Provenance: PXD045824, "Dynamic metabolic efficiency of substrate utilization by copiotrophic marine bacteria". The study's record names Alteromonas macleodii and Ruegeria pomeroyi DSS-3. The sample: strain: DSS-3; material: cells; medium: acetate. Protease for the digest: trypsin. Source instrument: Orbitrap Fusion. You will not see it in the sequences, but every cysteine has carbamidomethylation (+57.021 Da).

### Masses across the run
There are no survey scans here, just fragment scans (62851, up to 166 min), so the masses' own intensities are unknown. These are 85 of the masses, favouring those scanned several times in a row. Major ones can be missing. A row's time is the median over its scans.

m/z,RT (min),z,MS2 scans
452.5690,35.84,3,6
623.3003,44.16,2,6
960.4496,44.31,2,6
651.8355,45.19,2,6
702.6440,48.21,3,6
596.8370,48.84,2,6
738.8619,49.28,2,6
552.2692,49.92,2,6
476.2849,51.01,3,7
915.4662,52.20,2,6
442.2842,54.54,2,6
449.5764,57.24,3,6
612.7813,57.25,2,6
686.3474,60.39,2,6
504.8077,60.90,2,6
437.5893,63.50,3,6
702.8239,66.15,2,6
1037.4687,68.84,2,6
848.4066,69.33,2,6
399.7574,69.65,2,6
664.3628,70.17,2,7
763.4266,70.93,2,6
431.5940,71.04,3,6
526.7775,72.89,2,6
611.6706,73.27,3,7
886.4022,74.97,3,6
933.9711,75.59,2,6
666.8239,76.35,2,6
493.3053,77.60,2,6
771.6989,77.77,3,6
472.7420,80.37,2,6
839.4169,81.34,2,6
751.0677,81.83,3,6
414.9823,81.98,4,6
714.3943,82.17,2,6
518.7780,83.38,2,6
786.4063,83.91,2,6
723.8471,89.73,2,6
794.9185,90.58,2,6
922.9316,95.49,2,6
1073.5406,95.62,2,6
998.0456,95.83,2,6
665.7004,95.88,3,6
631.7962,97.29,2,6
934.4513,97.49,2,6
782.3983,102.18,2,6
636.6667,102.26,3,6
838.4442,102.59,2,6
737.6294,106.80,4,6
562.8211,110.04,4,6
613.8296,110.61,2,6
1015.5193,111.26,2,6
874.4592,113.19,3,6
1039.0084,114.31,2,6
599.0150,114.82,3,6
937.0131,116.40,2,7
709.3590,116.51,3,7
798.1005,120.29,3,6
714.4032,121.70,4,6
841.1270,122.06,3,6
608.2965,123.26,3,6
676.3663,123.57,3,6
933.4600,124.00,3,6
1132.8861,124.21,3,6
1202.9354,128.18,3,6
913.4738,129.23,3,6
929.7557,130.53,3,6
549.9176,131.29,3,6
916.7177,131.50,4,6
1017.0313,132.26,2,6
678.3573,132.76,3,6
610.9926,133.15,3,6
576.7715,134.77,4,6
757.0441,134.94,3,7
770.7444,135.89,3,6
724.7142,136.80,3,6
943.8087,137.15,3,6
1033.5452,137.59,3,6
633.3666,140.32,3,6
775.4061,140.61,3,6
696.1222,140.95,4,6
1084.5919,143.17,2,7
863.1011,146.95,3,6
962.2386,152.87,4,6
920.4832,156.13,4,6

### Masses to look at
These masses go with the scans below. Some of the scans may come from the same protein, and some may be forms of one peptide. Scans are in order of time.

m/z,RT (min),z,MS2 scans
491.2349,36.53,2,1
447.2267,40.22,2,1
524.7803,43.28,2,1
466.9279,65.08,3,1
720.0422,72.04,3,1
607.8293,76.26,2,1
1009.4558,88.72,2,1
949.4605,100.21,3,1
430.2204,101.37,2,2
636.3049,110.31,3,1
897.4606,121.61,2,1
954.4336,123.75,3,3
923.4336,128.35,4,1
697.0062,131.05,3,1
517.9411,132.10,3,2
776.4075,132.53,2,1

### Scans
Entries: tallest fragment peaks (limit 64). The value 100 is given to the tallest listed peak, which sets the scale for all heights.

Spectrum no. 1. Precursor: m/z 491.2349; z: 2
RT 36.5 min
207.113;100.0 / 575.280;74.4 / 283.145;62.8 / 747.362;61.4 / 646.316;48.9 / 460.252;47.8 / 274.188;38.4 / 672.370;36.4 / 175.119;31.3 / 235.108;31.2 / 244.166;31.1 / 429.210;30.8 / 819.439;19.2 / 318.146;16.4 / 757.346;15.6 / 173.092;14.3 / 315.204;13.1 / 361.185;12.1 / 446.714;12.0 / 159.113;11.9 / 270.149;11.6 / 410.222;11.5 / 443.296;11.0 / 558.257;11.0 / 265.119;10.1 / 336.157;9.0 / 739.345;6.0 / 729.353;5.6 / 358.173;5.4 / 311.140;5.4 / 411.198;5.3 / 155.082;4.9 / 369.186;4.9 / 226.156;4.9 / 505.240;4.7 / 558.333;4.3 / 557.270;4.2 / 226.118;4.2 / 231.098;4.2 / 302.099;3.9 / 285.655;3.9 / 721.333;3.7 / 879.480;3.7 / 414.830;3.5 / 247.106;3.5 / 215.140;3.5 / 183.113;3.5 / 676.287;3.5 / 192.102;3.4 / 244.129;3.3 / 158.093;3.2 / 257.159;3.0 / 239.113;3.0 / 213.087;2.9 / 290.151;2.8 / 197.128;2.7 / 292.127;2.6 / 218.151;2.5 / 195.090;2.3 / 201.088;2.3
Proposed peptides:
1. AYTAN[+0.9840]GEVR (99%)
Protein: Peptidase A2 domain-containing protein (SPO2449, Q5LQN9)
Peak assignments:
  155.082 int. TA-H2O
  158.093 y1-NH3
  173.092 int. TA
  175.119 y1
  207.113 a2
  235.108 b2
  247.106 int. YT-H2O
  257.159 y2-NH3
  265.119 int. YT
  274.188 y2
  302.099 int. N[+0.9840]GE
  318.146 b3-H2O
  336.157 b3
  446.714 y8-H2O++
  460.252 y4
  557.270 y5-H2O
  558.257 y5-NH3
  575.280 y5
  646.316 y6
  729.353 y7-H2O
  747.362 y7

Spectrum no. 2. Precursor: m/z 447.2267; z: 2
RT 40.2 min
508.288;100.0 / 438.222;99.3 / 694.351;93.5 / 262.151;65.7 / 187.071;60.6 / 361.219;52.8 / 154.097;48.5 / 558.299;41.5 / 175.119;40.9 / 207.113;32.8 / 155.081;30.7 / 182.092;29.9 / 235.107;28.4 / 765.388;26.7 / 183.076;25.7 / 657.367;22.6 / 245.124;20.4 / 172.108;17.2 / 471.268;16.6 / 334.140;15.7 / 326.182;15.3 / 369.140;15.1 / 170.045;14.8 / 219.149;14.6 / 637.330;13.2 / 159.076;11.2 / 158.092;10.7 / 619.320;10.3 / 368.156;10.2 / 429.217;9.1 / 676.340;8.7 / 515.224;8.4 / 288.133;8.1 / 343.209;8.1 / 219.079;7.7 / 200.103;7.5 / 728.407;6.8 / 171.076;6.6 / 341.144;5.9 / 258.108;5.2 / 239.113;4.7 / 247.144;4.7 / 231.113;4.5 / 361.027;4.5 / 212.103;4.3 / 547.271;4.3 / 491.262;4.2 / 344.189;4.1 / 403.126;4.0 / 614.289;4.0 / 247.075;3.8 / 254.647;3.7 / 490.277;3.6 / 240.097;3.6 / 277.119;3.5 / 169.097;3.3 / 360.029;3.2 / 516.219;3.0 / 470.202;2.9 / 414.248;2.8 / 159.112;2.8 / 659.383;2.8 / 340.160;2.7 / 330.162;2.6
Proposed peptides:
1. QAGEFVSR (99%)
Protein: Zinc metallopeptidase, putative (SPO3546, Q5LML7)
Peak assignments:
  158.092 y1-NH3
  159.076 int. GE-CO
  172.108 a2
  175.119 y1
  182.092 b2-H2O
  183.076 b2-NH3
  187.071 int. GE
  200.103 b2
  219.149 int. FV-CO
  239.113 b3-H2O
  240.097 b3-NH3
  245.124 y2-NH3
  247.144 int. FV
  254.647 y4++
  258.108 int. AGE
  262.151 y2
  277.119 int. EF
  334.140 int. GEF
  343.209 y3-H2O
  344.189 y3-NH3
  361.219 y3
  368.156 b4-H2O
  369.140 b4-NH3
  438.222 precursor-H2O++
  490.277 y4-H2O
  491.262 y4-NH3
  508.288 y4
  515.224 b5-H2O
  614.289 b6-H2O
  619.320 y5-H2O
  637.330 y5
  676.340 y6-H2O
  694.351 y6
  765.388 y7

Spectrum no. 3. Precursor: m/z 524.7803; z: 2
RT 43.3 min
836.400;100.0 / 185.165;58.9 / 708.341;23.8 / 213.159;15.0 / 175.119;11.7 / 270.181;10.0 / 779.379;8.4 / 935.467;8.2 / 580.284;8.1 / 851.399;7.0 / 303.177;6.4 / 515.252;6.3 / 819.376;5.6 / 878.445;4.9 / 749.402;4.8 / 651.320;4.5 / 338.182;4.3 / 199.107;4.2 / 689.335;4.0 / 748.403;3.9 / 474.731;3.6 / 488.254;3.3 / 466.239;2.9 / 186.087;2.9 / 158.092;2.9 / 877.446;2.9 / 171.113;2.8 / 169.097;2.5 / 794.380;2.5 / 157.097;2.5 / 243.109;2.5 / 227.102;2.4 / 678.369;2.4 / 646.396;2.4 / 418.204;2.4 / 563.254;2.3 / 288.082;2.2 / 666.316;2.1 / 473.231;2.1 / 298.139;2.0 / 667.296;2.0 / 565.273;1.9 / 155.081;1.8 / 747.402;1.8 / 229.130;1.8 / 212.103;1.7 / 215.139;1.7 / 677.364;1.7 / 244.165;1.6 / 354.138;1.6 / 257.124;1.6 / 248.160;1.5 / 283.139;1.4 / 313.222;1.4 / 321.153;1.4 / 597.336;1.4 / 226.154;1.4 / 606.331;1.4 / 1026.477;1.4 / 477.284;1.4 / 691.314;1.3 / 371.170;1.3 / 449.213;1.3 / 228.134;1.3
Proposed peptides:
1. LVGAGANQYR (99%)
Protein: Uncharacterized protein (SPO3114, Q5LNT9)
Peak assignments:
  157.097 int. VG
  158.092 y1-NH3
  175.119 y1
  185.165 a2
  186.087 int. AN
  213.159 b2
  228.134 int. VGA
  243.109 int. NQ
  257.124 int. GAGA
  270.181 b3
  321.153 y2-NH3
  338.182 y2
  371.170 int. GANQ
  449.213 y3-NH3
  466.239 y3
  563.254 y4-NH3
  580.284 y4
  651.320 y5
  691.314 y6-NH3
  708.341 y6
  779.379 y7
  819.376 y8-NH3
  836.400 y8
  935.467 y9

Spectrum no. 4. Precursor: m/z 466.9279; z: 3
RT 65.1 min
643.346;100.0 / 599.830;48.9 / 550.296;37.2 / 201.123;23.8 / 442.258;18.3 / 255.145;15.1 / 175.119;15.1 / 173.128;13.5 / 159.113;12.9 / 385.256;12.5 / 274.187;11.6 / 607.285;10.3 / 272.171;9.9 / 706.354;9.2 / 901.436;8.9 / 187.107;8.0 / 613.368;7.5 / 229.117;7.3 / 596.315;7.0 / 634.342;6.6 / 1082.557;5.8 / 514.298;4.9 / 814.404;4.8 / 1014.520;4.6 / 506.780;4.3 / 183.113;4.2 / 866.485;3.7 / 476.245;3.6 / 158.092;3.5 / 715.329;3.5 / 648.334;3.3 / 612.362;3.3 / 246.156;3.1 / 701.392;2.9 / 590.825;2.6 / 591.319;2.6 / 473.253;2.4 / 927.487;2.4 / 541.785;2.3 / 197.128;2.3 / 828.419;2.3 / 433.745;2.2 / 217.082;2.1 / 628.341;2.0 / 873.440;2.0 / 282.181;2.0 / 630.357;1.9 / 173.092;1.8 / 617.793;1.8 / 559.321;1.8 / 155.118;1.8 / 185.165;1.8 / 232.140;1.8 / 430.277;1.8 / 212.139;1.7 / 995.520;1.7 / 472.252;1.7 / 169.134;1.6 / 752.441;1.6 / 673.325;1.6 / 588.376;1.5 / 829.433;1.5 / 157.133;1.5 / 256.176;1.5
Proposed peptides:
1. ISVSENRVEIPR (99%)
Protein: Peptidase A2 domain-containing protein (SPO2449, Q5LQN9)
Peak assignments:
  158.092 y1-NH3
  159.113 int. SV-CO
  173.128 a2
  175.119 y1
  183.113 b2-H2O
  187.107 int. SV
  201.123 b2
  217.082 int. SE
  229.117 int. VE
  255.145 y2-NH3
  256.176 int. RV
  272.171 y2
  282.181 b3-H2O
  385.256 y3
  433.745 y7-NH3++
  442.258 y7++
  506.780 y8++
  514.298 y4
  541.785 y9-NH3++
  550.296 y9++
  590.825 y10-H2O++
  591.319 y10-NH3++
  599.830 y10++
  613.368 y5
  634.342 y11-H2O++
  643.346 y11++
  752.441 y6-NH3
  866.485 y7-NH3
  995.520 y8-NH3
  1014.520 b9
  1082.557 y9-NH3

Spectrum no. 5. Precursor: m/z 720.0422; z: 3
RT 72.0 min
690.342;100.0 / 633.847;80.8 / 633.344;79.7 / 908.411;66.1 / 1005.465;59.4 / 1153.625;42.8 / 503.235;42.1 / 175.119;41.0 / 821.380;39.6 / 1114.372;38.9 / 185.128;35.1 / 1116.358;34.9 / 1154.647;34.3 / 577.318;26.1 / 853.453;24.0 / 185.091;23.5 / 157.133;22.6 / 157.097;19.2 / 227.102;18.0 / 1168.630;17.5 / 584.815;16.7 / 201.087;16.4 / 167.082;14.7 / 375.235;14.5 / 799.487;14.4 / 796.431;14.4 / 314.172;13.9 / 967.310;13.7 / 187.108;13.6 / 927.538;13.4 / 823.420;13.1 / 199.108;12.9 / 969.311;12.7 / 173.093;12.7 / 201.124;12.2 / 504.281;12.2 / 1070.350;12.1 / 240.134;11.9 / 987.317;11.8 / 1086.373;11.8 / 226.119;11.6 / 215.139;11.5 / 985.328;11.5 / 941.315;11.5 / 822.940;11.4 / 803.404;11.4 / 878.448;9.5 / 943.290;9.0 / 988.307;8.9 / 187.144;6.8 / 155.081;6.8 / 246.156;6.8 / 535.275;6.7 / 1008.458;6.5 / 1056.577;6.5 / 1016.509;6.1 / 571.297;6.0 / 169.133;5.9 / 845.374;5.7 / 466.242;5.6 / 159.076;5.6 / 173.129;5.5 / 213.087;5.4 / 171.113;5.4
Proposed peptides: unassigned

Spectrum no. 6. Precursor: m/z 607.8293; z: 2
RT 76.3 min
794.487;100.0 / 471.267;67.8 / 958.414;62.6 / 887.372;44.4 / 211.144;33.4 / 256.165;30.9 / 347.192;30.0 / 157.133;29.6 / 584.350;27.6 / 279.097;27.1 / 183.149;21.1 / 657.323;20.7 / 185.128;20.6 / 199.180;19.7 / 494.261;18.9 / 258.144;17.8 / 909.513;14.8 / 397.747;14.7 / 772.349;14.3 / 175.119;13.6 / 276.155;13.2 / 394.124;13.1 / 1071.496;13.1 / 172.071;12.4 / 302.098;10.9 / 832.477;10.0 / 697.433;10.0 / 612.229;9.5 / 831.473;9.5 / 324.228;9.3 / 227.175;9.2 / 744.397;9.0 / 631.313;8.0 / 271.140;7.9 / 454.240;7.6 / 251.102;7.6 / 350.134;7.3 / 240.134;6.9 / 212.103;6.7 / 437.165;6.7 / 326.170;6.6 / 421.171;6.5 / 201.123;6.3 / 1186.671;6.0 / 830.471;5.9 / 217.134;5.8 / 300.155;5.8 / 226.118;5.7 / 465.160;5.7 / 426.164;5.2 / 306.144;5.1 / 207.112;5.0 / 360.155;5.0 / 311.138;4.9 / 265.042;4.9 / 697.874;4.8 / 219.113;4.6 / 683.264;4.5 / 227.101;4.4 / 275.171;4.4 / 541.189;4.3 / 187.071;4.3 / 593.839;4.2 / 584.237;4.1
Proposed peptides:
1. AAYDPILPGAAR (99%)
Protein: Uncharacterized protein (SPO3114, Q5LNT9)
Peak assignments:
  175.119 y1
  226.118 int. PGA
  306.144 b3
  324.228 int. PIL
  326.170 int. DPI
  350.134 int. AYD
  397.747 y8++
  421.171 b4
  454.240 y5-NH3
  471.267 y5
  584.350 y6
  631.313 b6
  697.433 y7
  744.397 b7
  794.487 y8
  909.513 y9
Likely also present: AALADDYFAEK (2+, m/z 607.29): b3 256.165, y2 276.155, y3 347.192, y4 494.261, y5 657.323, y6 772.349, y7 887.372, y8 958.414, y9 1071.496

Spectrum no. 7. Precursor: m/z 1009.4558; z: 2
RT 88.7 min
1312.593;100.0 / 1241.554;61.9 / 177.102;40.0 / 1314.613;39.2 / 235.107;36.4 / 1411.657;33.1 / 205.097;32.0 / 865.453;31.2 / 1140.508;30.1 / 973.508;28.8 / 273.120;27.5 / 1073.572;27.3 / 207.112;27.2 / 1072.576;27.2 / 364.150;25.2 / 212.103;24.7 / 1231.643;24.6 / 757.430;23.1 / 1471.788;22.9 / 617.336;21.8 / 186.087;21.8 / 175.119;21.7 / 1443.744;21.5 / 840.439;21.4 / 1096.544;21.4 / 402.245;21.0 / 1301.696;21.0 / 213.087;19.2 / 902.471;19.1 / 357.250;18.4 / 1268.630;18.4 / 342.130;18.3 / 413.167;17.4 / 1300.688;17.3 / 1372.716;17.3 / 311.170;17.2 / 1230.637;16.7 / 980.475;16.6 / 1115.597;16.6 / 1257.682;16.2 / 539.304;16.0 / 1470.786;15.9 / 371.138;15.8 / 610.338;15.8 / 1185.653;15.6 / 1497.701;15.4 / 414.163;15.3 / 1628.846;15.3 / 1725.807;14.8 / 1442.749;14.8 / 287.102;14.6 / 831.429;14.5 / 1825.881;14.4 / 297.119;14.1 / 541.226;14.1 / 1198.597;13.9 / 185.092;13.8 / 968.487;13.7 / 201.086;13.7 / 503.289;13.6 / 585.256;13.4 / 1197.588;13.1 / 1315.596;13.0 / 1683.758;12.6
Proposed peptides:
1. GFESGQVATCDTFNTNRL via the M+1 peak (99%)
Protein: Zinc metallopeptidase, putative (SPO3546, Q5LML7)
Peak assignments:
  177.102 a2
  205.097 b2
  273.120 int. SGQ
  364.150 int. FES
  402.245 y3
  503.289 y4
  617.336 y5
  865.453 y7
  980.475 y8
  1140.508 y9
  1241.554 y10
  1312.593 y11
  1411.657 y12
  1683.758 y15

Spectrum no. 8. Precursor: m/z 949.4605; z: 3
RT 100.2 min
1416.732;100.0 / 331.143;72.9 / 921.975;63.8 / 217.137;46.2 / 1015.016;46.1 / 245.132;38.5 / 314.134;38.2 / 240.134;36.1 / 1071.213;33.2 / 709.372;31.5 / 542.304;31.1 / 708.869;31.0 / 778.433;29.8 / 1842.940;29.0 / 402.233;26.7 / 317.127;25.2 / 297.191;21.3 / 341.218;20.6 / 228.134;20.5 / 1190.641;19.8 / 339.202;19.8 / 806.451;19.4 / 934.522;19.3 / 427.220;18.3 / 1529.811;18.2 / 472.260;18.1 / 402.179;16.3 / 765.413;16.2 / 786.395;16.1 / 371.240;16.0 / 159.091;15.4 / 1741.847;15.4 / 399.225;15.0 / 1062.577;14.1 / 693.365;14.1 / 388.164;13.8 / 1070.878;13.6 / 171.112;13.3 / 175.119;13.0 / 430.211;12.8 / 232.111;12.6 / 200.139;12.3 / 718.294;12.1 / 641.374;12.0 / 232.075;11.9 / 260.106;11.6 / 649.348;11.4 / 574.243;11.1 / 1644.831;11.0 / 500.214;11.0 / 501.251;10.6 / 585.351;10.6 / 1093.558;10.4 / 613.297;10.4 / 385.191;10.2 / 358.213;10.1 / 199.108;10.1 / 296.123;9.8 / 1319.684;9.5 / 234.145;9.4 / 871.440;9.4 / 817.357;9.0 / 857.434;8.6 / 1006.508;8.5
Proposed peptides: none found
Seems to contain ions of: VACVACGVWPTDLPEGAQGVHVGNPVR (3+, m/z 949.13): b2 171.112, y1 175.119, b3 331.143, y3 371.240, b4 430.211, b5 501.251, y5 542.304, y6 641.374, y7 778.433, y9 934.522, y10 1062.577, y12 1190.641, y13 1319.684, y14 1416.732, y15 1529.811, y18 1842.940

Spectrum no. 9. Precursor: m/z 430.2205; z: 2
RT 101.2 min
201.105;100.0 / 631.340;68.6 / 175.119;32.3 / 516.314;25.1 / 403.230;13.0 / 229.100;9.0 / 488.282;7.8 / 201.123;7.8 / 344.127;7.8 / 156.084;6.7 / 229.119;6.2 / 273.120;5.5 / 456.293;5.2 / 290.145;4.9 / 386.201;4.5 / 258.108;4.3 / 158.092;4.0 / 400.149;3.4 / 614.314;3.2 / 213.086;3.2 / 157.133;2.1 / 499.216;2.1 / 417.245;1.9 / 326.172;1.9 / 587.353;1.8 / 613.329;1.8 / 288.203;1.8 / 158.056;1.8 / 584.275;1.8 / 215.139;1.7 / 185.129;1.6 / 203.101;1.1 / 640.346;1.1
Proposed peptides: none found

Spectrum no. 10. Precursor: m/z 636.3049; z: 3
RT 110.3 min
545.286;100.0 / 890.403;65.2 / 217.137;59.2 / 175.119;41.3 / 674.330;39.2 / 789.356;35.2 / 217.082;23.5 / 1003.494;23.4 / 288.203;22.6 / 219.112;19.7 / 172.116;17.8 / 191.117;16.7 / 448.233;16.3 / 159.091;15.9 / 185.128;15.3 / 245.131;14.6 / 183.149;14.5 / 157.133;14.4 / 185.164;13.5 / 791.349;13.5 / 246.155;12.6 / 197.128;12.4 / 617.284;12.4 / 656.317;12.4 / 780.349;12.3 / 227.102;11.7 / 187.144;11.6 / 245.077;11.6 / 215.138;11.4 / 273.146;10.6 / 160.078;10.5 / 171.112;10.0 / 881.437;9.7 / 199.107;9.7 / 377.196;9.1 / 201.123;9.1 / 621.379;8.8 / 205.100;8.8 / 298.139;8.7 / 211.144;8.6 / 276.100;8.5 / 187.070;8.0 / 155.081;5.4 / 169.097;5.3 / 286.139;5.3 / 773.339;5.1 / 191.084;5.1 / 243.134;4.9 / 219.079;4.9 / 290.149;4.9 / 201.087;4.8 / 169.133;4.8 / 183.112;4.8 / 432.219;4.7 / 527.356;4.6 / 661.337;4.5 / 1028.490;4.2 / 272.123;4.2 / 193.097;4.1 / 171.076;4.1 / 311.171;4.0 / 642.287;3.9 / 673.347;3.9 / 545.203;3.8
Proposed peptides:
1. MISMGVDGLITDEPAMAR (99%)
Protein: Glycerophosphoryl diester phosphodiesterase family protein (SPO0301, Q5LX79)
Peak assignments:
  169.097 int. PA
  171.112 int. GL
  175.119 y1
  183.112 int. IS-H2O
  187.144 int. IT-CO
  191.084 int. SM-CO
  197.128 int. IT-H2O
  199.107 int. EP-CO
  201.123 int. IS
  215.138 int. IT
  217.082 int. TD
  217.137 a2
  219.079 int. SM
  227.102 int. EP
  245.077 int. DE
  245.131 b2
  246.155 y2
  272.123 int. GVD
  273.146 y5++
  276.100 int. SMG
  286.139 int. DGL
  298.139 int. EPA
  377.196 y3
  448.233 y4
  545.286 y5
  656.317 y6-H2O
  674.330 y6
  773.339 b8-H2O
  789.356 y7
  791.349 b8
  890.403 y8
  1003.494 y9

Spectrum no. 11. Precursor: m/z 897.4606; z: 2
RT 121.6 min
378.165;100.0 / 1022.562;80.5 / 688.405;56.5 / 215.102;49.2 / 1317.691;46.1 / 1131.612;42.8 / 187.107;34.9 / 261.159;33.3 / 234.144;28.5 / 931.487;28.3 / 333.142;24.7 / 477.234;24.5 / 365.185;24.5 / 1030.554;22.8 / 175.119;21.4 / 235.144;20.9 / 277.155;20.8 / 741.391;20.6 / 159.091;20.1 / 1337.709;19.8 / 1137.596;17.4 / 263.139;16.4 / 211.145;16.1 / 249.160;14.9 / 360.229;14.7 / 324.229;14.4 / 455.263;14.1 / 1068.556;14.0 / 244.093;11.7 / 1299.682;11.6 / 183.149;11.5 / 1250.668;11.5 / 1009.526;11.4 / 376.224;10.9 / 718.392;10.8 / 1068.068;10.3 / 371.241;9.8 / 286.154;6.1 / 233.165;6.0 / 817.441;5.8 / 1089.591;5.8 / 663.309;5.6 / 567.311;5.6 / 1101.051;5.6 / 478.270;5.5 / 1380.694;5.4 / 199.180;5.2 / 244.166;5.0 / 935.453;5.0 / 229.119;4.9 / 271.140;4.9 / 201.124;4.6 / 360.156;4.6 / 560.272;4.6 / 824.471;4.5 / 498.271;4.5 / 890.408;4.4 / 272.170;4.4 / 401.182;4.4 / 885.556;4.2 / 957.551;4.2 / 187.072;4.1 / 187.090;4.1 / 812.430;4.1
Proposed peptides:
1. DVYVWTVNEPLLMSK (99%)
Protein: Glycerophosphoryl diester phosphodiesterase family protein (SPO0301, Q5LX79)
Peak assignments:
  159.091 W immonium
  183.149 int. PL-CO
  187.107 a2
  201.124 int. TV
  211.145 int. PL
  215.102 b2
  234.144 y2
  235.144 int. VY-CO
  244.093 int. NE
  263.139 int. VY
  286.154 int. VW
  324.229 int. PLL
  360.156 b3-H2O
  365.185 y3
  378.165 b3
  477.234 b4
  478.270 y4
  663.309 b5
  688.405 y6
  817.441 y7
  931.487 y8
  1030.554 y9
  1131.612 y10
  1299.682 y11-H2O
  1317.691 y11

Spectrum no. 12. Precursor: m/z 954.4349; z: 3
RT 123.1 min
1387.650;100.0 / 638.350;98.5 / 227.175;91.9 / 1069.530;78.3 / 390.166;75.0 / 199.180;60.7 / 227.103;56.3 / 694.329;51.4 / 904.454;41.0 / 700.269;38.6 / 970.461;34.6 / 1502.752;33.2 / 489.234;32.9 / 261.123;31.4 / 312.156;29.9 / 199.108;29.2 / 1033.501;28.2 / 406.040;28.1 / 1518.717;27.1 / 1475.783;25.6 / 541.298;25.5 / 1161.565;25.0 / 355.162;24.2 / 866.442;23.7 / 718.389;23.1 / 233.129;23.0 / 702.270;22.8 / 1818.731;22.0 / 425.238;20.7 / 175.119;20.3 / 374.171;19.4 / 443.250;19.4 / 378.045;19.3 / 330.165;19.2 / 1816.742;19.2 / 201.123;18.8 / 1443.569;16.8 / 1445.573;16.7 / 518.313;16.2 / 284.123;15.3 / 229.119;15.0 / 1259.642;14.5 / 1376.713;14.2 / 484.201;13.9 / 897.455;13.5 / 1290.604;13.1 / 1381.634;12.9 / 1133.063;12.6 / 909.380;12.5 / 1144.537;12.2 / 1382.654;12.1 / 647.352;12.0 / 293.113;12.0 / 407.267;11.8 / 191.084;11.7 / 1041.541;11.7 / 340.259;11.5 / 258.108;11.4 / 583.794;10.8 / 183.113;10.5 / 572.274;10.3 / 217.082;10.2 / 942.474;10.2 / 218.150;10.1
Proposed peptides: not identified
Seems to contain ions of: IDLSEQFHVPPLVPEQEGEAEMLVR (3+, m/z 954.82): y1 175.119, b2 229.119, y4 518.313, y5 647.352, y6 718.389, y8 904.454, b8 970.461, y9 1033.501, b9 1069.530, y10 1161.565, y11 1290.604, b12 1376.713, y12 1387.650, b13 1475.783

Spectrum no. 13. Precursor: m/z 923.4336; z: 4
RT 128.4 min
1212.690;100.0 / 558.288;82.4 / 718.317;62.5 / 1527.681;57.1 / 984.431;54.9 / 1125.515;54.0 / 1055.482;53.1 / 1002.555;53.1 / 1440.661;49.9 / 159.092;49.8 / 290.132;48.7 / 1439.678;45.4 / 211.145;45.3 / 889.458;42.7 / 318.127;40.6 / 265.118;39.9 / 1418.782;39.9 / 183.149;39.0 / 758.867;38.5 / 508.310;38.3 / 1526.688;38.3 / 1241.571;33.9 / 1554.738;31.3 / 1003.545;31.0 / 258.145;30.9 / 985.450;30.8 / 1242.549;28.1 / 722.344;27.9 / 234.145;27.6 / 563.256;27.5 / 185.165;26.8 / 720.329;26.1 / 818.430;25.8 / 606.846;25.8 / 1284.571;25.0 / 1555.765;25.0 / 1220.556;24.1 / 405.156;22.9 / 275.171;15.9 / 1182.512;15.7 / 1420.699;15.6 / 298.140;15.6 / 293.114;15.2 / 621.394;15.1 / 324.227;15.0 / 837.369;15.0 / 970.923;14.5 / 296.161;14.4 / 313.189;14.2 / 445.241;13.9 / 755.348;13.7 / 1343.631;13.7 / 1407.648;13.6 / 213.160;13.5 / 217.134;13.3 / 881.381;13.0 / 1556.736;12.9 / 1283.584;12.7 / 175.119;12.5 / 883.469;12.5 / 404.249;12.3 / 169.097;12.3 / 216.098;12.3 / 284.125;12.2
Proposed peptides:
1. EYTPPTLVLFSQVTSSPCGGASGATGPFYCPADQK (90%)
Protein: Zinc metallopeptidase, putative (SPO3546, Q5LML7)
Peak assignments:
  216.098 int. GAS
  258.145 y2-NH3
  265.118 a2
  275.171 y2
  284.125 int. PAD
  293.114 b2
  296.161 int. TPP
  508.310 int. PPTLV
  558.288 y5
  563.256 y9++
  621.394 int. PPTLVL
  718.317 y6
  881.381 y7
  883.469 b8-H2O
  970.923 y19++
  1125.515 y9
  1182.512 y10
  1283.584 y11
Likely also present: WKGDIESFAGTSAGFPIIADEGLAVSK (3+, m/z 922.81): y2 234.145, y4 404.249, y8 818.430, y9 889.458, y12 1212.690, b14 1407.648

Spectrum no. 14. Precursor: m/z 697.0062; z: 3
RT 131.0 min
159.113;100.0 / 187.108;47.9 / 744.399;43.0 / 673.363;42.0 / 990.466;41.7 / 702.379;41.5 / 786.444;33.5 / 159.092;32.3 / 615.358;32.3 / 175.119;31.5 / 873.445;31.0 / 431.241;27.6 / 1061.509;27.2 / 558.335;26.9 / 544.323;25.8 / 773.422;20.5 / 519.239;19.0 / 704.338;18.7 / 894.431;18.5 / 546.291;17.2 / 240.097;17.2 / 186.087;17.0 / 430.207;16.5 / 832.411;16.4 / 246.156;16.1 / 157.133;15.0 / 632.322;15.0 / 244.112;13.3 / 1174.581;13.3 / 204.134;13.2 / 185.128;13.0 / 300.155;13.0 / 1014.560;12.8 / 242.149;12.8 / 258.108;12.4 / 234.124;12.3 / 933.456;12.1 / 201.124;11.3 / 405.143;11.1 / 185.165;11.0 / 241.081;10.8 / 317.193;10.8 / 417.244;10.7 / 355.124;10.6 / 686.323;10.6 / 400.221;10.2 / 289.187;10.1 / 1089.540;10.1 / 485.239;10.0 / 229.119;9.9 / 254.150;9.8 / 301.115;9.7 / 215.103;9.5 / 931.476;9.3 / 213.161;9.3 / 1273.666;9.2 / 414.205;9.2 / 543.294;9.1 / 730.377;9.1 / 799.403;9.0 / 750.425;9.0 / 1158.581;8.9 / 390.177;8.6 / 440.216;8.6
Proposed peptides:
1. SVWGLMEQGDLEEALNAAR (99%)
Protein: Zinc metallopeptidase, putative (SPO3546, Q5LML7)
Peak assignments:
  159.092 W immonium
  159.113 a2
  175.119 y1
  187.108 b2
  246.156 y2
  301.115 int. QGD
  317.193 y3
  414.205 y4-NH3
  430.207 b4
  431.241 y4
  543.294 b5
  544.323 y5
  615.358 y6
  744.399 y7
  873.445 y8
  1158.581 y11
Likely also present: ANADLIGTIQESLQIADEGK (3+, m/z 696.03): b2 186.087, y2 204.134, b5 485.239, y5 519.239, y6 632.322, y10 1089.540

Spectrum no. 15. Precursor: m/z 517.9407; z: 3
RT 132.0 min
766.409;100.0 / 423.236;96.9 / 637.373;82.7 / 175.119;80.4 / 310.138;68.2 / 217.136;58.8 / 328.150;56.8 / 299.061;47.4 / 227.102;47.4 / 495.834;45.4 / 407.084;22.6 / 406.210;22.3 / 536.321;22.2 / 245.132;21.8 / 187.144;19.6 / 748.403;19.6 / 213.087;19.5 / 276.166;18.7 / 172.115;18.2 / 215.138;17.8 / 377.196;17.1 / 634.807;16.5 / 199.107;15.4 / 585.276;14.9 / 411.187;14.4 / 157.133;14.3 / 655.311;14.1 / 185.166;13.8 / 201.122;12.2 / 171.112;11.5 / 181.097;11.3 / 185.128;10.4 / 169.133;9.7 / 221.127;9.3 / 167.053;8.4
Proposed peptides:
1. MLTPETIETLFTR (99%)
Protein: Uncharacterized protein (SPO3114, Q5LNT9)
Peak assignments:
  171.112 int. TP-CO
  175.119 y1
  181.097 int. TP-H2O
  187.144 int. LT-CO
  199.107 int. TP
  215.138 int. LT
  217.136 a2
  227.102 int. PE
  245.132 b2
  276.166 y2
  310.138 int. TPE-H2O
  328.150 int. TPE
  406.210 y3-NH3
  423.236 y3
  536.321 y4
  637.373 y5
  655.311 b6-H2O
  748.403 y6-H2O
  766.409 y6

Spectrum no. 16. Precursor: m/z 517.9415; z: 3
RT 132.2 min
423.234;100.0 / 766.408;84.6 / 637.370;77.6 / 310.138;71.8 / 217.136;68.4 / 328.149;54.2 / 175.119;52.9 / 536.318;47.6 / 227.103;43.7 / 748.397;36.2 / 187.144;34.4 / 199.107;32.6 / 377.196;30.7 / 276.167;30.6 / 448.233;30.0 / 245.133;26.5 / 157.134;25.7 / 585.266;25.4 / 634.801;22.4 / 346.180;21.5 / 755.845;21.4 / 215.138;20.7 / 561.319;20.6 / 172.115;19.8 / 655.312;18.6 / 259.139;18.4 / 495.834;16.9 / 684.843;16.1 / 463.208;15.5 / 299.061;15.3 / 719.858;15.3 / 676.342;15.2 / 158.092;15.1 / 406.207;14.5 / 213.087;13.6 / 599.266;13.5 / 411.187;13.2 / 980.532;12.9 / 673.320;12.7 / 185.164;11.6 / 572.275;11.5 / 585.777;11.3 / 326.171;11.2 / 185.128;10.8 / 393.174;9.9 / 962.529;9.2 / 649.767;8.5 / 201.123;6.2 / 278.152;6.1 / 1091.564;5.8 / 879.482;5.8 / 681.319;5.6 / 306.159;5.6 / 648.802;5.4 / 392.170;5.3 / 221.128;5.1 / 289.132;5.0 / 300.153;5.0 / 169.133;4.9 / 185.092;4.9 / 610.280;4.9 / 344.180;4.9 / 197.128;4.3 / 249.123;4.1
The same precursor as scan 15 and at about the same time. Shared peaks include scan 15's b2, y1, y2, y3, y4, y5 and y6.
Proposed peptides:
1. MLTPETIETLFTR (99%)
Protein: Uncharacterized protein (SPO3114, Q5LNT9)
Peak assignments:
  158.092 y1-NH3
  175.119 y1
  187.144 int. LT-CO
  197.128 int. LT-H2O
  199.107 int. TP
  215.138 int. LT
  217.136 a2
  221.128 int. FT-CO
  227.103 int. PE
  245.133 b2
  249.123 int. FT
  259.139 y2-NH3
  276.167 y2
  310.138 int. TPE-H2O
  326.171 int. ETI-H2O
  328.149 int. TPE
  344.180 int. ETI
  346.180 b3
  406.207 y3-NH3
  423.234 y3
  536.318 y4
  572.275 b5
  637.370 y5
  655.312 b6-H2O
  673.320 b6
  748.397 y6-H2O
  766.408 y6
  879.482 y7
  962.529 y8-H2O
  980.532 y8
  1091.564 y9-H2O

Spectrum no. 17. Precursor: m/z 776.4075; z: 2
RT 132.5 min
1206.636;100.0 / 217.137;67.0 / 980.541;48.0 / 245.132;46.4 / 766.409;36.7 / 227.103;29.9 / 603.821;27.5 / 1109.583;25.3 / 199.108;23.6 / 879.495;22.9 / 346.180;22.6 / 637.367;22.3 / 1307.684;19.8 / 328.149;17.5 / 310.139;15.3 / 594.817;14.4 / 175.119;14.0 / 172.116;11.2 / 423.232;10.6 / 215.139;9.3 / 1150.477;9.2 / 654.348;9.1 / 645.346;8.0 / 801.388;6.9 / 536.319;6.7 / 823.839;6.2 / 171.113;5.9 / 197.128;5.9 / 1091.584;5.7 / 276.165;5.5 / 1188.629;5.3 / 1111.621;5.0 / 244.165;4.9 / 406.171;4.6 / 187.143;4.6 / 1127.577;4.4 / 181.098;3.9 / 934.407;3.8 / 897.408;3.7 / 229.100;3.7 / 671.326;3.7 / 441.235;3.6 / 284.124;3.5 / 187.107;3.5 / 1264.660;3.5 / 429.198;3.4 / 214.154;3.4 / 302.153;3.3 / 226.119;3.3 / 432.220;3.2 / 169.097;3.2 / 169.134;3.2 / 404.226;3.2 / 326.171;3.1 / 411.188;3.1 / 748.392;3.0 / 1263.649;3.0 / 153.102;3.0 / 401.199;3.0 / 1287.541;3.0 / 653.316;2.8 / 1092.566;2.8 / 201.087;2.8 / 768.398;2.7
Same neutral mass as scan 15, at another charge. Recurring here: scan 15's b2, y1, y2, y3, y4, y5 and y6.
Proposed peptides:
1. MLTPETIETLFTR (99%)
Protein: Uncharacterized protein (SPO3114, Q5LNT9)
Peak assignments:
  171.113 int. TP-CO
  175.119 y1
  181.098 int. TP-H2O
  187.143 int. LT-CO
  197.128 int. LT-H2O
  199.108 int. TP
  215.139 int. LT
  217.137 a2
  227.103 int. PE
  245.132 b2
  276.165 y2
  310.139 int. TPE-H2O
  328.149 int. TPE
  346.180 b3
  423.232 y3
  429.198 int. TPET
  441.235 int. LTPE
  536.319 y4
  594.817 y10-H2O++
  603.821 y10++
  637.367 y5
  645.346 y11-H2O++
  654.348 y11++
  671.326 int. PETIET
  748.392 y6-H2O
  766.409 y6
  768.398 b7-H2O
  879.495 y7
  980.541 y8
  1092.566 y9-NH3
  1109.583 y9
  1188.629 y10-H2O
  1206.636 y10
  1307.684 y11

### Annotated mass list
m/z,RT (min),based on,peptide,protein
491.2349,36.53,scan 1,AYTAN[+0.9840]GEVR,Peptidase A2 domain-containing protein (Q5LQN9)
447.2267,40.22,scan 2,QAGEFVSR,"Zinc metallopeptidase, putative (Q5LML7)"
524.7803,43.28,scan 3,LVGAGANQYR,Uncharacterized protein (Q5LNT9)
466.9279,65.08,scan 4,ISVSENRVEIPR,Peptidase A2 domain-containing protein (Q5LQN9)
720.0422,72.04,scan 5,no label,-
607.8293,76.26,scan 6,AAYDPILPGAAR,Uncharacterized protein (Q5LNT9)
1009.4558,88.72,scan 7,GFESGQVATCDTFNTNRL via the M+1 peak,"Zinc metallopeptidase, putative (Q5LML7)"
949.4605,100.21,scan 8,no label,-
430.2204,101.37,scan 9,no label,-
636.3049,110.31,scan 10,MISMGVDGLITDEPAMAR,Glycerophosphoryl diester phosphodiesterase family protein (Q5LX79)
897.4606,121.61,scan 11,DVYVWTVNEPLLMSK,Glycerophosphoryl diester phosphodiesterase family protein (Q5LX79)
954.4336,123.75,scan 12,no label,-
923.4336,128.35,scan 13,EYTPPTLVLFSQVTSSPCGGASGATGPFYCPADQK,"Zinc metallopeptidase, putative (Q5LML7)"
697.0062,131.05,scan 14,SVWGLMEQGDLEEALNAAR,"Zinc metallopeptidase, putative (Q5LML7)"
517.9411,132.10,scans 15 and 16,MLTPETIETLFTR,Uncharacterized protein (Q5LNT9)
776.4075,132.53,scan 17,MLTPETIETLFTR,Uncharacterized protein (Q5LNT9)

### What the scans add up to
- Scans 1 and 4: 2 peptides of Peptidase A2 domain-containing protein (SPO2449, Q5LQN9). These scans cover residues 68-79 and 130-138 of its 193 residues.
- Scans 2, 7, 13 and 14: 4 peptides of Zinc metallopeptidase, putative (SPO3546, Q5LML7). These scans cover residues 74-81, 101-135, 213-231 and 266-283 of its 283 residues.
- Scans 3, 6, 15, 16 and 17: 3 peptides of Uncharacterized protein (SPO3114, Q5LNT9). These scans cover residues 1-13, 99-108 and 181-192 of its 208 residues.
- Scans 10 and 11: 2 peptides of Glycerophosphoryl diester phosphodiesterase family protein (SPO0301, Q5LX79). These scans cover residues 545-577 of its 614 residues.